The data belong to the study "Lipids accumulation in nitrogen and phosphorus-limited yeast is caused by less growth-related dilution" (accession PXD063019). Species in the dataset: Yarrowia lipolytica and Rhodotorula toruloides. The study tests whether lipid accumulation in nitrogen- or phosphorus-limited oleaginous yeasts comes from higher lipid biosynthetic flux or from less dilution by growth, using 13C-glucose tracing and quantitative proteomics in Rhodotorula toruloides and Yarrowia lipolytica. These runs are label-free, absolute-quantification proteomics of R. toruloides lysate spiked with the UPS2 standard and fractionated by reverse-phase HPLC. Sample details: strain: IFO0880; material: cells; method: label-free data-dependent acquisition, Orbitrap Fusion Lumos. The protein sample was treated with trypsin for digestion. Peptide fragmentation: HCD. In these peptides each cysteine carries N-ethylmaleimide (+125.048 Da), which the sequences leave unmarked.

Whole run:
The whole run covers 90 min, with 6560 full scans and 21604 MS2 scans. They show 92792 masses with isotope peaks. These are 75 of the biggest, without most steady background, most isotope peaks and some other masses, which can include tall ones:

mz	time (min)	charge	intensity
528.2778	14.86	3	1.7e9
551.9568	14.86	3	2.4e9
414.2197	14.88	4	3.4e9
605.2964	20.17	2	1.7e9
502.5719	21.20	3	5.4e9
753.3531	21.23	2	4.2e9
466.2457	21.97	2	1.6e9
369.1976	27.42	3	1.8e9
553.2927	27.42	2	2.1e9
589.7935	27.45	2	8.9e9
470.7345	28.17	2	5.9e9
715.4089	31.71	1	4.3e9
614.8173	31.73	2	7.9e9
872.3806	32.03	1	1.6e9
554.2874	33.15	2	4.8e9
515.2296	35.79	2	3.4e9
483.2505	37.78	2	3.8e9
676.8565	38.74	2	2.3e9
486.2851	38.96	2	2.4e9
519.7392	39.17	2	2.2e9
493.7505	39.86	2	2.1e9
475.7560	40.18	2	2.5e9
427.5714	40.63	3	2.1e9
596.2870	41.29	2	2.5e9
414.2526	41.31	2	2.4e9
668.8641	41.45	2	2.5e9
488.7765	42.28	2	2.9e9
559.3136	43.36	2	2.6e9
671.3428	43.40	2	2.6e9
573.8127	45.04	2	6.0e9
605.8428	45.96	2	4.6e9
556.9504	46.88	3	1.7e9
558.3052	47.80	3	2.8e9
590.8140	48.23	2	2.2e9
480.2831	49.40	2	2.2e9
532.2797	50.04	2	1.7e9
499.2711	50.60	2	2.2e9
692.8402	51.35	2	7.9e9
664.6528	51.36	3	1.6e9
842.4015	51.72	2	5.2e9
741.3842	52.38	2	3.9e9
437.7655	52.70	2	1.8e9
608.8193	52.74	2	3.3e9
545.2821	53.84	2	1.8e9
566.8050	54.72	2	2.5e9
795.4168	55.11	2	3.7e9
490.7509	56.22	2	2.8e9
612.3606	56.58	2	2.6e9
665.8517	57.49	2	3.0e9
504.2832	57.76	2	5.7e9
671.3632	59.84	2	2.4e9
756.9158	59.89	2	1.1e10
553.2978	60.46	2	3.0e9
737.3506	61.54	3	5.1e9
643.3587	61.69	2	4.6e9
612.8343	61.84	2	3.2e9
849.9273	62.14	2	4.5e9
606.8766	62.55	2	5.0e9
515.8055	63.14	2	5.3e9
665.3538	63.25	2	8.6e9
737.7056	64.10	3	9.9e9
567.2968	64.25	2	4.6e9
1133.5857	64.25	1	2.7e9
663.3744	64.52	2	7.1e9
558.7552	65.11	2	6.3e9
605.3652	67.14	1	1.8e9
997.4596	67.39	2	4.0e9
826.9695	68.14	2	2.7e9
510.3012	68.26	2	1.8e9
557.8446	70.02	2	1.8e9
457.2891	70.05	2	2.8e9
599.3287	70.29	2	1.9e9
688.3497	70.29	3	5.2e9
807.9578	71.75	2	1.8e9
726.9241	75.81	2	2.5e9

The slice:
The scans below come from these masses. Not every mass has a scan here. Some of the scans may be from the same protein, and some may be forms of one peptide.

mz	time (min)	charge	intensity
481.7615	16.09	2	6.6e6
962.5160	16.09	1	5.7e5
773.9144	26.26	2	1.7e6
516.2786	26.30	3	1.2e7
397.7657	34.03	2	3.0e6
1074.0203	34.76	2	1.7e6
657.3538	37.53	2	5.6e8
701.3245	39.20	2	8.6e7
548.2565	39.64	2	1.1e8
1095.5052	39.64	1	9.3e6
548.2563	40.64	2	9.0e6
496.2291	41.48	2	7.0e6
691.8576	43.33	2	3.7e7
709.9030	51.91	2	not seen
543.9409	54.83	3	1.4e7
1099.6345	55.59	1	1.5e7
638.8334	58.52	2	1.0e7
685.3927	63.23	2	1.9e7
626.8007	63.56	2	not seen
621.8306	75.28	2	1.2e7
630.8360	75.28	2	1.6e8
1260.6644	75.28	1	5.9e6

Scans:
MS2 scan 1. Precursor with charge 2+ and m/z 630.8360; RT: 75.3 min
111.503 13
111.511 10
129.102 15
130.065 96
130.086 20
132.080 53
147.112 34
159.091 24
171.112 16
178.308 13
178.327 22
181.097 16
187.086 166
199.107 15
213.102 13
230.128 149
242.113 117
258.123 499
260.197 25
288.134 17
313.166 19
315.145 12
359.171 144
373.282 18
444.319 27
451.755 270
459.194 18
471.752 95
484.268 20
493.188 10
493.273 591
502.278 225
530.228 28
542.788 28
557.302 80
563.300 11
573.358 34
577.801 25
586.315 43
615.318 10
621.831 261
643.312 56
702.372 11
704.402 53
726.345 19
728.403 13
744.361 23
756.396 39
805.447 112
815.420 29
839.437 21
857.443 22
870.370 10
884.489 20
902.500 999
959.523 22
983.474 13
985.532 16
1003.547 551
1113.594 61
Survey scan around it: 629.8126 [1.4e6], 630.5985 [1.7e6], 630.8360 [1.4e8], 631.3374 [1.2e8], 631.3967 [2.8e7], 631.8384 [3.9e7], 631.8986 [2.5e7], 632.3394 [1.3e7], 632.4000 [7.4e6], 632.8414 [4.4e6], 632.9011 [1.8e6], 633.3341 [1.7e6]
ID: AWTPTMEALLK
Certainty: secure, 99%
Close rivals: none
Source protein: BY PROTMAP: gi|342319758|gb|EGU11705.1| putative Importin-alpha export receptor [Rhodotorula glutinis ATCC 204091] (FGENESH: predicted gene_6.484, A0A0K3CKF9)
Fragment assignments: 129.102 y1-H2O, 130.086 y1-NH3, 147.112 y1, 159.091 imm W, 171.112 int. TP-CO, 181.097 int. TP-H2O, 199.107 int. TP, 230.128 a2, 258.123 b2, 260.197 y2, 288.134 int. WT, 359.171 b3, 373.282 y3, 444.319 y4, 451.755 y8^2+, 459.194 int. PTME, 493.273 y9-H2O^2+, 502.278 y9^2+, 530.228 int. PTMEA, 573.358 y5, 586.315 y10-H2O^2+, 621.831 precursor-H2O^2+, 643.312 int. PTMEAL, 704.402 y6, 805.447 y7, 884.489 y8-H2O, 902.500 y8, 983.474 b9-H2O, 985.532 y9-H2O, 1003.547 y9

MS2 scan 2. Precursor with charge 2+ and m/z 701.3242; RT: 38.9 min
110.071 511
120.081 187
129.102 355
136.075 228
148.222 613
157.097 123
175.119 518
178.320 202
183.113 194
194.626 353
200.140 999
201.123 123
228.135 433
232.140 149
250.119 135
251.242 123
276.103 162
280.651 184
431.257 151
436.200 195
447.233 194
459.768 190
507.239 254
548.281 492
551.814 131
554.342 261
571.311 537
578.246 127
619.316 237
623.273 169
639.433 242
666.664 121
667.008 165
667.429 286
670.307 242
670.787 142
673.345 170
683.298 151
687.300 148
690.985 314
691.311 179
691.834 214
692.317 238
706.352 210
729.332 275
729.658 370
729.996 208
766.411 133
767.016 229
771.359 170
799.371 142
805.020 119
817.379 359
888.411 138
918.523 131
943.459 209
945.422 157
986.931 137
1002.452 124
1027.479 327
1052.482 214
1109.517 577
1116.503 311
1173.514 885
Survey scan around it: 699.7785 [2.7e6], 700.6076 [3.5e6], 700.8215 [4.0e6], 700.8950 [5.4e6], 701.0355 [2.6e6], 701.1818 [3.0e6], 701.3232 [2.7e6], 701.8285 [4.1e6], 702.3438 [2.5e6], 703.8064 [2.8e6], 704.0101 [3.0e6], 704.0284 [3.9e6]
ID: NLGGGGGAFYAGGM[Oxidation]R with an M+1 precursor
Certainty: secure, 99%
Close rivals: none
Source protein: DNA replication complex GINS protein PSF3 (RHTO0S_03e09142g, A0A061ALE4)
Fragment assignments: 120.081 imm F, 136.075 imm Y, 175.119 y1, 200.140 a2, 228.135 b2, 436.200 y4, 507.239 y5, 670.307 y6, 691.834 precursor-H2O^2+, 692.317 precursor-NH3^2+, 817.379 y7, 888.411 y8, 945.422 y9, 1002.452 y10, 1109.517 y13-CH4SO, 1116.503 y12, 1173.514 y13

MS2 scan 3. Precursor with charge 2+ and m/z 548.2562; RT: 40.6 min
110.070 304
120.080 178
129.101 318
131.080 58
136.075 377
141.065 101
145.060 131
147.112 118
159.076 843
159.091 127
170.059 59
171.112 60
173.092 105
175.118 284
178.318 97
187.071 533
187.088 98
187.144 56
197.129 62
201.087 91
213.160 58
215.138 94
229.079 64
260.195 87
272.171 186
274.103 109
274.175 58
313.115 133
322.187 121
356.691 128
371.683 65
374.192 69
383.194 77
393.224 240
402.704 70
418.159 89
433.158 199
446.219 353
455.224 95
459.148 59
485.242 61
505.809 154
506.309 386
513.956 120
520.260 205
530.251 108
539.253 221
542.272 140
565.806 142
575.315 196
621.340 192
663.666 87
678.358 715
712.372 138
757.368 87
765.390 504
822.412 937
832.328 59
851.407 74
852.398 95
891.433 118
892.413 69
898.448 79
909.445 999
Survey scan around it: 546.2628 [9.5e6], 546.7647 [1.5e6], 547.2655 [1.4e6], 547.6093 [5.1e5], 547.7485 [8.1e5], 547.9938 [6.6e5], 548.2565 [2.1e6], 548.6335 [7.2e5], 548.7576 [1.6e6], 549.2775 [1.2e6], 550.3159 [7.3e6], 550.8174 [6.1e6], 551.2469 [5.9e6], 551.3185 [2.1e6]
ID: DASGSGDLAFR
Certainty: secure, 99%
Close rivals: none
Source protein: UDP-N-acetylglucosamine diphosphorylase (FGENESH: predicted gene_1.634, A0A0K3C7I8)
Fragment assignments: 120.080 imm F, 145.060 int. SG, 159.076 a2, 175.118 y1, 187.071 b2, 274.103 b3, 313.115 b4-H2O, 322.187 y2, 374.192 y7-H2O^2+, 383.194 y7^2+, 393.224 y3, 402.704 y8-H2O^2+, 418.159 b5, 446.219 y9-H2O^2+, 455.224 y9^2+, 506.309 y4, 539.253 precursor-H2O^2+, 621.340 y5, 678.358 y6, 765.390 y7, 822.412 y8, 891.433 y9-H2O, 892.413 y9-NH3, 909.445 y9

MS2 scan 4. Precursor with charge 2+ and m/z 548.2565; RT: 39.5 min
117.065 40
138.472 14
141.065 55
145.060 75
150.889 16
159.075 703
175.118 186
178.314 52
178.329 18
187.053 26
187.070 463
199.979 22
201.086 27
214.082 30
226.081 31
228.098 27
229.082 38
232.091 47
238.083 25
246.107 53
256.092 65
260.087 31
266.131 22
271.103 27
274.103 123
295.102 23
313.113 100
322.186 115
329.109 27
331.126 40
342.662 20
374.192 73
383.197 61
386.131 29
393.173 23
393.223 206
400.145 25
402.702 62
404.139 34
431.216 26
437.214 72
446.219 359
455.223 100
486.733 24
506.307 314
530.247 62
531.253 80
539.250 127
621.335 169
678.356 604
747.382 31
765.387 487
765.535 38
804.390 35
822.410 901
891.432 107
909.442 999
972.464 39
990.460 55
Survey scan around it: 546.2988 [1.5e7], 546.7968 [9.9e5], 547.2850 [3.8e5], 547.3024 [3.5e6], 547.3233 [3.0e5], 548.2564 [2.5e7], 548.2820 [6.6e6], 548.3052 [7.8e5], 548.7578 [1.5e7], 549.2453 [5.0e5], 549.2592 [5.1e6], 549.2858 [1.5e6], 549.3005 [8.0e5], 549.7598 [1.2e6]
The same precursor as scan 3. Shared peaks include that scan's y4, y5, y6, y7, y7^2+, y8, y9 and y9^2+.
ID: DASGSGDLAFR
Certainty: secure, 99%
Close rivals: none
Source protein: UDP-N-acetylglucosamine diphosphorylase (FGENESH: predicted gene_1.634, A0A0K3C7I8)
Fragment assignments: 117.065 int. SG-CO, 145.060 int. SG, 159.075 a2, 175.118 y1, 187.070 b2, 214.082 int. SGS-H2O, 232.091 int. SGS, 246.107 a3, 256.092 b3-H2O, 260.087 int. SGD, 274.103 b3, 313.113 b4-H2O, 322.186 y2, 331.126 b4, 374.192 y7-H2O^2+, 383.197 y7^2+, 393.223 y3, 400.145 b5-H2O, 402.702 y8-H2O^2+, 446.219 y9-H2O^2+, 455.223 y9^2+, 506.307 y4, 539.250 precursor-H2O^2+, 621.335 y5, 678.356 y6, 747.382 y7-H2O, 765.387 y7, 822.410 y8, 891.432 y9-H2O, 909.442 y9

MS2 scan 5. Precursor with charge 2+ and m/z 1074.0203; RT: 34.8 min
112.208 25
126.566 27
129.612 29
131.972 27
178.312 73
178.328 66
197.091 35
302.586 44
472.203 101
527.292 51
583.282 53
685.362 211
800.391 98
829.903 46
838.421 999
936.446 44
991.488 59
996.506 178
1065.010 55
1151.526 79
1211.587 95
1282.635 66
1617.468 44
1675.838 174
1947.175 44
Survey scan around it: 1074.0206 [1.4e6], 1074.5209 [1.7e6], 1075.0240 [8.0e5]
ID: SPSAEPPQAASQPVN[Deamidated]GTPASPR
Certainty: probable, 90%
Close rivals: none
Source protein: FGENESH: predicted gene_6.502 protein (FGENESH: predicted gene_6.502, A0A0K3CDA4)
Fragment assignments: 472.203 b5, 527.292 y5, 583.282 int. PQAASQ, 685.362 y7, 800.391 y8, 829.903 y17-NH3^2+, 838.421 y17^2+, 936.446 b10, 996.506 y10, 1065.010 precursor-H2O^2+, 1151.526 b12, 1282.635 y13, 1675.838 y17

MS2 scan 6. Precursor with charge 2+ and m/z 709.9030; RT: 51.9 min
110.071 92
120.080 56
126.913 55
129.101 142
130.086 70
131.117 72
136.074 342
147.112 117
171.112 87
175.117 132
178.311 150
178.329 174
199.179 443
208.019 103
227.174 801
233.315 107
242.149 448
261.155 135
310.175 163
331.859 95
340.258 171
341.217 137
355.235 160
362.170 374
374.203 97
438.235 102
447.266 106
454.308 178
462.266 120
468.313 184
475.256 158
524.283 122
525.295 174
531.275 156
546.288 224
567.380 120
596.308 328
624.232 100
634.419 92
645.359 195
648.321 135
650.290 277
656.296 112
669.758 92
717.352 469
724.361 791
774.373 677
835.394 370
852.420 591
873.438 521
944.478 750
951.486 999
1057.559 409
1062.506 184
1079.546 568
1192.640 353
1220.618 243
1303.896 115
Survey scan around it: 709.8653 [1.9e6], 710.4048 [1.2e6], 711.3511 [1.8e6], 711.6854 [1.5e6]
ID: ILLQVQGASAQYK
Certainty: secure, 99%
Close rivals: none
Source protein: BY PROTMAP: gi|472586953|gb|EMS24452.1| mitochondrial carrier protein [Rhodosporidium toruloides NP11] gi|647394863|emb|CDR36097.1| RHTO0S01e14202g1_1 [Rhodosporidium toruloides] (FGENESH: predicted gene_9.147, A0A0K3CKH7)
Fragment assignments: 129.101 y1-H2O, 130.086 y1-NH3, 136.074 imm Y, 147.112 y1, 199.179 a2, 227.174 b2, 242.149 int. LQ, 310.175 y2, 340.258 b3, 341.217 int. LQV, 355.235 int. LLQ, 438.235 y3, 468.313 b4, 531.275 y10-H2O^2+, 567.380 b5, 596.308 y5, 724.361 y7, 835.394 y8-NH3, 852.420 y8, 951.486 y9, 1062.506 y10-NH3, 1079.546 y10, 1192.640 y11

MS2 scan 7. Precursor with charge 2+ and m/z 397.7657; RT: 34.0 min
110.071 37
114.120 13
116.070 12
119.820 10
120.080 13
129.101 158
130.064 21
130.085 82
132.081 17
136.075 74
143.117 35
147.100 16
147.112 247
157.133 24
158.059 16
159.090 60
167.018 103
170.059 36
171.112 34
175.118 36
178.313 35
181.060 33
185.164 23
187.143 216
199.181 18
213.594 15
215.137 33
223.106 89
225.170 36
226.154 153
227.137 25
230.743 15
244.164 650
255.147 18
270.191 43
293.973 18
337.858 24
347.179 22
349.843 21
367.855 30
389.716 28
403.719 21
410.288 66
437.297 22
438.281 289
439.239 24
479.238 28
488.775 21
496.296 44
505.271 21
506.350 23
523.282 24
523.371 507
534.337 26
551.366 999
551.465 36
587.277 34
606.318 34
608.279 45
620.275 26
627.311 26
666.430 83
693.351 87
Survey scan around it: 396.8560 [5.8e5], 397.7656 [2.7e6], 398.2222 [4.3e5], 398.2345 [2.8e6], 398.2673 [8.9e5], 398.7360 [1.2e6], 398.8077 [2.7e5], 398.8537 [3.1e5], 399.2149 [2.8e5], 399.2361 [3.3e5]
ID: RLPALPK
Certainty: favoured, 80%
Close rivals: none
Source protein: Anaphase-promoting complex subunit 4 (FGENESH: predicted gene_9.238, A0A0K3CPB4), if the peptide is right
Fragment assignments: 129.101 y1-H2O, 130.085 y1-NH3, 147.112 y1, 226.154 y2-H2O, 227.137 y2-NH3, 244.164 y2, 270.191 b2, 410.288 a4, 438.281 b4, 523.371 a5, 534.337 b5-NH3, 551.366 b5

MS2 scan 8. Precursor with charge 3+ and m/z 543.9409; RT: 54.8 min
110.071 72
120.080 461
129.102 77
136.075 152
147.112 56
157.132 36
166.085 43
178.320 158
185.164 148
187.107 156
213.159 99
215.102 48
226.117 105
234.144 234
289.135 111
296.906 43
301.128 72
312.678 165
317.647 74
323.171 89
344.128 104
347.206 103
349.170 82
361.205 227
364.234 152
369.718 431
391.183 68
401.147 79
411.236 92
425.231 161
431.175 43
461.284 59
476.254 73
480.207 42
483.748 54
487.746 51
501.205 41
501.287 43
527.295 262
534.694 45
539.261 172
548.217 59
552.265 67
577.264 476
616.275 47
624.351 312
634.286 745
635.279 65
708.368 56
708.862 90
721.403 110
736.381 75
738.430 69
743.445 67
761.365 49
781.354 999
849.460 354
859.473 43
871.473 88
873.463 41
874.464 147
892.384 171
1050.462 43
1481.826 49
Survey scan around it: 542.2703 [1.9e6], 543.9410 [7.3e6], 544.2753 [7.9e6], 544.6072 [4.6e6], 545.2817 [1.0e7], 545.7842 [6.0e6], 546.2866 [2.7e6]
ID: ILHYPPQFGPMDSK
Certainty: secure, 99%
Close rivals: none
Source protein: Fe2OG dioxygenase domain-containing protein (AAT19DRAFT_14068, A0A2T0AAR1)
Fragment assignments: 110.071 imm H, 120.080 imm F, 129.102 y1-H2O, 136.075 imm Y, 147.112 y1, 166.085 y3-H2O^2+, 226.117 int. PQ, 234.144 y2, 289.135 y5^2+, 301.128 int. HY, 312.678 b5^2+, 317.647 y6^2+, 323.171 int. PPQ, 344.128 int. PMD, 349.170 y3, 361.205 b6^2+, 364.234 b3, 391.183 y7^2+, 401.147 int. GPMD, 425.231 b7^2+, 480.207 y4, 527.295 b4, 552.265 y10^2+, 577.264 y5, 616.275 y6-H2O, 624.351 b5, 634.286 y6, 721.403 b6, 781.354 y7, 849.460 b7, 892.384 y8-NH3

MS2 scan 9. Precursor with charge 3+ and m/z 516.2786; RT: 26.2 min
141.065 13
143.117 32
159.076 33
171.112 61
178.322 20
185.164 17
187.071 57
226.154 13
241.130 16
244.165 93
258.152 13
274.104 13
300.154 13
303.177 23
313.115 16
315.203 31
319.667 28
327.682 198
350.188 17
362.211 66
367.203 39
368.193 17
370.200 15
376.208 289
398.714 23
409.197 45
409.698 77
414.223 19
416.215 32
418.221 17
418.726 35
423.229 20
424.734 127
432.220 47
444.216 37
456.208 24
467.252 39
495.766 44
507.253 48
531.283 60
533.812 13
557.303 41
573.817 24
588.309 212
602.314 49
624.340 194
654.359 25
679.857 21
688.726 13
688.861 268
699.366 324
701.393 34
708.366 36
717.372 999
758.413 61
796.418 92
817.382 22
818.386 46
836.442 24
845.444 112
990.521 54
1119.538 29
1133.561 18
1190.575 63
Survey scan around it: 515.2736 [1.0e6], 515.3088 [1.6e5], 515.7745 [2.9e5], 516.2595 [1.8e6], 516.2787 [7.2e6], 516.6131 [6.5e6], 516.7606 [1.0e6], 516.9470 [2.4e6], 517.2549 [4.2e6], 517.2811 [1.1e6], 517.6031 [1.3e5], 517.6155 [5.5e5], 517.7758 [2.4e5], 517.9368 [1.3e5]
ID: LGETRPPPPASEAPK
Certainty: secure, 99%
Close rivals: none
Source protein: Uncharacterized protein (FGENESH: predicted gene_2.627, A0A0K3CAC0)
Fragment assignments: 141.065 int. AS-H2O, 143.117 a2, 159.076 int. AS, 171.112 b2, 226.154 y2-H2O, 244.165 y2, 300.154 b3, 315.203 y3, 327.682 b6^2+, 350.188 y7^2+, 367.203 b7-H2O^2+, 376.208 b7^2+, 398.714 y8^2+, 424.734 b8^2+, 456.208 int. PASEA, 495.766 y10^2+, 557.303 b5, 573.817 y11^2+, 602.314 y6, 624.340 y12^2+, 654.359 b6, 679.857 y13-H2O^2+, 688.861 y13^2+, 699.366 y7, 708.366 y14-H2O^2+, 717.372 y14^2+, 796.418 y8, 990.521 y10
Probably mixed in: GESGLGVEGAR (2+, m/z 516.26): 187.071 b2, 274.104 b3, 303.177 y3, 432.220 y4, 588.309 y6, 701.393 y7, 758.413 y8, 845.444 y9

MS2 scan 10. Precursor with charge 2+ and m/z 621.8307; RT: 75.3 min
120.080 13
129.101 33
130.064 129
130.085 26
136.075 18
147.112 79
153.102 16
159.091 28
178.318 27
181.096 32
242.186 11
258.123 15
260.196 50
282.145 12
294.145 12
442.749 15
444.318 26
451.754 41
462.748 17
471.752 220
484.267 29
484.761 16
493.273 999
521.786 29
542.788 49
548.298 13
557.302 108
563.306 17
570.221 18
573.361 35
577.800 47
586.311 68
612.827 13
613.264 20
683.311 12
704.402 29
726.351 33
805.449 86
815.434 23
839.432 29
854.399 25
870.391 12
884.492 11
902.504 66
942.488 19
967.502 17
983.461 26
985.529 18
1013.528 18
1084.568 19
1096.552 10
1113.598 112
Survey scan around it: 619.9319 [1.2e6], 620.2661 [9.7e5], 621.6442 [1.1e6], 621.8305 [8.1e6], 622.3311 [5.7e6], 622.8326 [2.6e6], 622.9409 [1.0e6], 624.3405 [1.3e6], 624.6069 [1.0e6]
Compared with scan 1, this peptide measures about 18.01 Da lighter. Recurring here: that scan's y1, y2, y4, y5, y6, y7, y8 and y8^2+. Moved by the same mass, divided by the ion's charge: that scan's y9 to 985.529, y9^2+ to 493.273.
ID: AWT[Dehydrated]PTMEALLK
Certainty: probable, 90%
Close rivals: none
Source protein: BY PROTMAP: gi|342319758|gb|EGU11705.1| putative Importin-alpha export receptor [Rhodotorula glutinis ATCC 204091] (FGENESH: predicted gene_6.484, A0A0K3CKF9)
Fragment assignments: 129.101 y1-H2O, 130.085 y1-NH3, 147.112 y1, 153.102 int. T[Dehydrated]P-CO, 159.091 imm W, 181.096 int. T[Dehydrated]P, 242.186 y2-H2O, 258.123 b2, 260.196 y2, 282.145 int. T[Dehydrated]PT, 442.749 y8-H2O^2+, 444.318 y4, 451.754 y8^2+, 484.267 y9-H2O^2+, 484.761 y9-NH3^2+, 493.273 y9^2+, 573.361 y5, 577.800 y10-NH3^2+, 586.311 y10^2+, 612.827 precursor-H2O^2+, 704.402 y6, 805.449 y7, 870.391 b8, 884.492 y8-H2O, 902.504 y8, 983.461 b9, 985.529 y9, 1096.552 b10

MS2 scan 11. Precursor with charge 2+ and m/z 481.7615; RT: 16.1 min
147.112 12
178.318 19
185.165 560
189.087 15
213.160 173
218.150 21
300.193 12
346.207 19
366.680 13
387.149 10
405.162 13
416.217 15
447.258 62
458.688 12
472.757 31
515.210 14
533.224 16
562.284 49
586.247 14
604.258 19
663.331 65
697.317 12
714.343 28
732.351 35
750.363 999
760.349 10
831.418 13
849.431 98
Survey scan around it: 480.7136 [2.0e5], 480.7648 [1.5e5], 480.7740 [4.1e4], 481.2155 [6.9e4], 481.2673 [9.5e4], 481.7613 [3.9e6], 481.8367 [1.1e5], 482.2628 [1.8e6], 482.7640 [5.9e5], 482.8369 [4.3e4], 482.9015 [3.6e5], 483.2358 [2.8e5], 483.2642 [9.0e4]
ID: LVSTDTQAK
Certainty: secure, 99%
Close rivals: none
Source protein: Fe2OG dioxygenase domain-containing protein (AAT19DRAFT_14068, A0A2T0AAR1)
Fragment assignments: 147.112 y1, 185.165 a2, 189.087 int. ST, 213.160 b2, 218.150 y2, 300.193 b3, 346.207 y3, 366.680 y7-H2O^2+, 405.162 int. STDT, 416.217 y8-H2O^2+, 447.258 y4, 472.757 precursor-H2O^2+, 562.284 y5, 663.331 y6, 732.351 y7-H2O, 750.363 y7, 831.418 y8-H2O, 849.431 y8

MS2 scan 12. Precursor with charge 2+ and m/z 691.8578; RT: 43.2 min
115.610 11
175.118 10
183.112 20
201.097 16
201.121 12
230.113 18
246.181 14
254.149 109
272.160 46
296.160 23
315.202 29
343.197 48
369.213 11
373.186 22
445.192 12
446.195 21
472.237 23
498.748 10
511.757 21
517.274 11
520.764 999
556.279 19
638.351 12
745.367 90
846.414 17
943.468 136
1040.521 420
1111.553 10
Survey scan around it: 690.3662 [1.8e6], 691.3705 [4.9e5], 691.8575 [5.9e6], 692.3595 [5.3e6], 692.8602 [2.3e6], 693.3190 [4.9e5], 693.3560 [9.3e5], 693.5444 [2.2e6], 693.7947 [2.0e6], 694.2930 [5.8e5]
ID: LSAAPPTPMSPASR
Certainty: secure, 99%
Close rivals: none
Source protein: BY PROTMAP: gi|472587782|gb|EMS25278.1| zinc finger, C2H2-type domain containing protein [Rhodosporidium toruloides NP11] gi|647398842|emb|CDR43076.1| RHTO0S07e07910g1_1 [Rhodosporidium toruloides] (FGENESH: predicted gene_7.259, A0A0K3CGE0)
Fragment assignments: 175.118 y1, 183.112 b2-H2O, 201.121 b2, 230.113 int. SAA, 254.149 b3-H2O, 272.160 b3, 296.160 int. PPT, 315.202 a4, 343.197 b4, 373.186 y7^2+, 472.237 y9^2+, 511.757 y10-H2O^2+, 517.274 y5, 520.764 y10^2+, 556.279 y11^2+, 638.351 b7, 745.367 y7, 846.414 y8, 943.468 y9, 1040.521 y10, 1111.553 y11

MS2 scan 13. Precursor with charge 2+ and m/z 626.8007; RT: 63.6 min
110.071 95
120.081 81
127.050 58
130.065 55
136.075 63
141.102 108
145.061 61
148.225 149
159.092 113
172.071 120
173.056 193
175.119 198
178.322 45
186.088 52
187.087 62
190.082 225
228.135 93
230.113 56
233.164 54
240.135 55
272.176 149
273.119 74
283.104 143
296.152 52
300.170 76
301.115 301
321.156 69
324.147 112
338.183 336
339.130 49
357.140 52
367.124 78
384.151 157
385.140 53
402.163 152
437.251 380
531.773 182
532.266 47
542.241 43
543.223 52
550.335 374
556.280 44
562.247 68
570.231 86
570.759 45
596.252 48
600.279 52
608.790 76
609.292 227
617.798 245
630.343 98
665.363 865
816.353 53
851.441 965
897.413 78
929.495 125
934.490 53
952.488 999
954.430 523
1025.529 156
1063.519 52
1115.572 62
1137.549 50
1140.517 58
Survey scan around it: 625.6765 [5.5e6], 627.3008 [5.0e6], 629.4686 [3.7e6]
ID: not identified

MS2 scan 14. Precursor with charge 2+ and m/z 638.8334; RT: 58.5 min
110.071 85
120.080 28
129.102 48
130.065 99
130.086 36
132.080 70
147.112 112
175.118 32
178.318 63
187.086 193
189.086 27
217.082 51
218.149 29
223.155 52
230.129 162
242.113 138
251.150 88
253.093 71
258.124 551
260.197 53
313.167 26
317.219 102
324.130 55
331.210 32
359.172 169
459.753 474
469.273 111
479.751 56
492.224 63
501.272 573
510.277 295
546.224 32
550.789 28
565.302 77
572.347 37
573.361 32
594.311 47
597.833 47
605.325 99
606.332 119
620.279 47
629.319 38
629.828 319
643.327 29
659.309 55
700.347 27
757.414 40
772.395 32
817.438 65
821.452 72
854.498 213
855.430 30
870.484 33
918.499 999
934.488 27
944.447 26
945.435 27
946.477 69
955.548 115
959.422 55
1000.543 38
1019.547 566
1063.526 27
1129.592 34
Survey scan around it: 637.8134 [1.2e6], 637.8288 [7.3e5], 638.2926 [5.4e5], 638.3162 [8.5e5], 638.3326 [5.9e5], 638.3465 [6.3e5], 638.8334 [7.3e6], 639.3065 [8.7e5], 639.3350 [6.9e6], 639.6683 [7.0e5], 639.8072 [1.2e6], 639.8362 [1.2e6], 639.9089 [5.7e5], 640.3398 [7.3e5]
Relative to scan 1, this peptide measures about 15.99 Da heavier. The peaks in common include scan 1's b2, b3, y1, y2 and y5. Shifted by that mass, divided by the ion's charge: scan 1's y7 to 821.452, y8 to 918.499, y8^2+ to 459.753, y9 to 1019.547, y9^2+ to 510.277.
ID: AWTPTM[Oxidation]EALLK
Certainty: secure, 99%
Close rivals: none
Source protein: BY PROTMAP: gi|342319758|gb|EGU11705.1| putative Importin-alpha export receptor [Rhodotorula glutinis ATCC 204091] (FGENESH: predicted gene_6.484, A0A0K3CKF9)
Fragment assignments: 129.102 y1-H2O, 130.086 y1-NH3, 147.112 y1, 230.129 a2, 258.124 b2, 260.197 y2, 359.172 b3, 459.753 y8^2+, 501.272 y9-H2O^2+, 510.277 y9^2+, 546.224 int. PTM[Oxidation]EA, 573.361 y5, 594.311 y10-H2O^2+, 629.828 precursor-H2O^2+, 659.309 int. PTM[Oxidation]EAL, 821.452 y7, 854.498 y8-CH4SO, 918.499 y8, 955.548 y9-CH4SO, 1019.547 y9

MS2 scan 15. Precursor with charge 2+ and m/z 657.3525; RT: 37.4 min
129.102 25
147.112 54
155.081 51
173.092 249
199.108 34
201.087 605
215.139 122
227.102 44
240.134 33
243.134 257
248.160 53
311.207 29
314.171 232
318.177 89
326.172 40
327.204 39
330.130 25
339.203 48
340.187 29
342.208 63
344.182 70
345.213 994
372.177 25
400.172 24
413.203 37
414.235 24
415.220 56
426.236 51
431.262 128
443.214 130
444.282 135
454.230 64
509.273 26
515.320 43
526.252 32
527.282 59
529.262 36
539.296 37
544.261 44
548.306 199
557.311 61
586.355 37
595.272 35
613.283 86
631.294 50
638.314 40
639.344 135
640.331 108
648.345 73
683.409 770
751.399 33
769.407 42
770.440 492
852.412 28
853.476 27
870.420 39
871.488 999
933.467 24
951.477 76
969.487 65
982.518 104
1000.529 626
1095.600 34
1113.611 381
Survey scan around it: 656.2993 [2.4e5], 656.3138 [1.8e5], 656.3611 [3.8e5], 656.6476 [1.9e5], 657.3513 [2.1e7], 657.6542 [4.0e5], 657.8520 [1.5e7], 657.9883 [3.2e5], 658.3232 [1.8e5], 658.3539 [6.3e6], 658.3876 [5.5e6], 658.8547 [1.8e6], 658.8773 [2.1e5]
ID: AELETSPAAVPTK
Certainty: secure, 99%
Close rivals: none
Source protein: non-specific serine/threonine protein kinase (RHTO0S_10e04412g, A0A061B5H8)
Fragment assignments: 129.102 y1-H2O, 147.112 y1, 173.092 a2, 199.108 int. PT, 201.087 b2, 215.139 int. EL-CO, 240.134 int. PAA, 243.134 int. EL, 248.160 y2, 314.171 b3, 326.172 int. LET-H2O, 327.204 y3-H2O, 339.203 int. PAAV, 342.208 y7^2+, 344.182 int. LET, 345.213 y3, 372.177 int. ELE, 415.220 a4, 443.214 b4, 444.282 y4, 515.320 y5, 526.252 b5-H2O, 544.261 b5, 548.306 y11-H2O^2+, 557.311 y11^2+, 586.355 y6, 613.283 b6-H2O, 631.294 b6, 648.345 precursor-H2O^2+, 683.409 y7, 770.440 y8, 852.412 b9-H2O, 853.476 y9-H2O, 870.420 b9, 871.488 y9, 951.477 b10-H2O, 969.487 b10, 982.518 y10-H2O, 1000.529 y10, 1095.600 y11-H2O, 1113.611 y11

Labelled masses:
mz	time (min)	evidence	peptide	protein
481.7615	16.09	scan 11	LVSTDTQAK	Fe2OG dioxygenase domain-containing protein (A0A2T0AAR1)
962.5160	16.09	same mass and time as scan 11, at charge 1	LVSTDTQAK	Fe2OG dioxygenase domain-containing protein (A0A2T0AAR1)
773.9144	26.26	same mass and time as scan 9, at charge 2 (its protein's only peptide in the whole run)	LGETRPPPPASEAPK	Uncharacterized protein (A0A0K3CAC0) (rests on one peptide)
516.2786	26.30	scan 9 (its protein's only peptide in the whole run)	LGETRPPPPASEAPK	Uncharacterized protein (A0A0K3CAC0) (rests on one peptide)
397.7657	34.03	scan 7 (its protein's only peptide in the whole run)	RLPALPK (uncertain)	Anaphase-promoting complex subunit 4 (A0A0K3CPB4), if the peptide is right (rests on one peptide)
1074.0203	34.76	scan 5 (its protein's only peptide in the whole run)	SPSAEPPQAASQPVN[Deamidated]GTPASPR	FGENESH: predicted gene_6.502 protein (A0A0K3CDA4) (rests on one peptide)
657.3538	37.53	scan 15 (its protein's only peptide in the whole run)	AELETSPAAVPTK	non-specific serine/threonine protein kinase (A0A061B5H8) (rests on one peptide)
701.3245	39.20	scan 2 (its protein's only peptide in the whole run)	NLGGGGGAFYAGGM[Oxidation]R with an M+1 precursor	DNA replication complex GINS protein PSF3 (A0A061ALE4) (rests on one peptide)
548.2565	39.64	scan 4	DASGSGDLAFR	UDP-N-acetylglucosamine diphosphorylase (A0A0K3C7I8)
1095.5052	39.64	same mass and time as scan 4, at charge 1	DASGSGDLAFR	UDP-N-acetylglucosamine diphosphorylase (A0A0K3C7I8)
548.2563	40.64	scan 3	DASGSGDLAFR	UDP-N-acetylglucosamine diphosphorylase (A0A0K3C7I8)
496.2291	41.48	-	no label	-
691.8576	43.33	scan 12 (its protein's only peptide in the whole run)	LSAAPPTPMSPASR	BY PROTMAP: gi|472587782|gb|EMS25278.1| zinc finger, C2H2-type domain containing protein [Rhodosporidium toruloides NP11] gi|647398842|emb|CDR43076.1| RHTO0S07e07910g1_1 [Rhodosporidium toruloides] (A0A0K3CGE0) (rests on one peptide)
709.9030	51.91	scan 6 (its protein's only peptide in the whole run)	ILLQVQGASAQYK	BY PROTMAP: gi|472586953|gb|EMS24452.1| mitochondrial carrier protein [Rhodosporidium toruloides NP11] gi|647394863|emb|CDR36097.1| RHTO0S01e14202g1_1 [Rhodosporidium toruloides] (A0A0K3CKH7) (rests on one peptide)
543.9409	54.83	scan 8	ILHYPPQFGPMDSK	Fe2OG dioxygenase domain-containing protein (A0A2T0AAR1)
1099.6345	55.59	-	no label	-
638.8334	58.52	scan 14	AWTPTM[Oxidation]EALLK	BY PROTMAP: gi|342319758|gb|EGU11705.1| putative Importin-alpha export receptor [Rhodotorula glutinis ATCC 204091] (A0A0K3CKF9)
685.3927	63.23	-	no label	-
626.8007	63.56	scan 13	no label	-
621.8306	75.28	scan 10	AWT[Dehydrated]PTMEALLK	BY PROTMAP: gi|342319758|gb|EGU11705.1| putative Importin-alpha export receptor [Rhodotorula glutinis ATCC 204091] (A0A0K3CKF9)
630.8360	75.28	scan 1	AWTPTMEALLK	BY PROTMAP: gi|342319758|gb|EGU11705.1| putative Importin-alpha export receptor [Rhodotorula glutinis ATCC 204091] (A0A0K3CKF9)
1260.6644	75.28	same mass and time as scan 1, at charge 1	AWTPTMEALLK	BY PROTMAP: gi|342319758|gb|EGU11705.1| putative Importin-alpha export receptor [Rhodotorula glutinis ATCC 204091] (A0A0K3CKF9)

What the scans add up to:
- Scans 8 and 11: 2 peptides of Fe2OG dioxygenase domain-containing protein (AAT19DRAFT_14068, A0A2T0AAR1). These scans cover residues 113-121 and 297-310 of its 433 residues.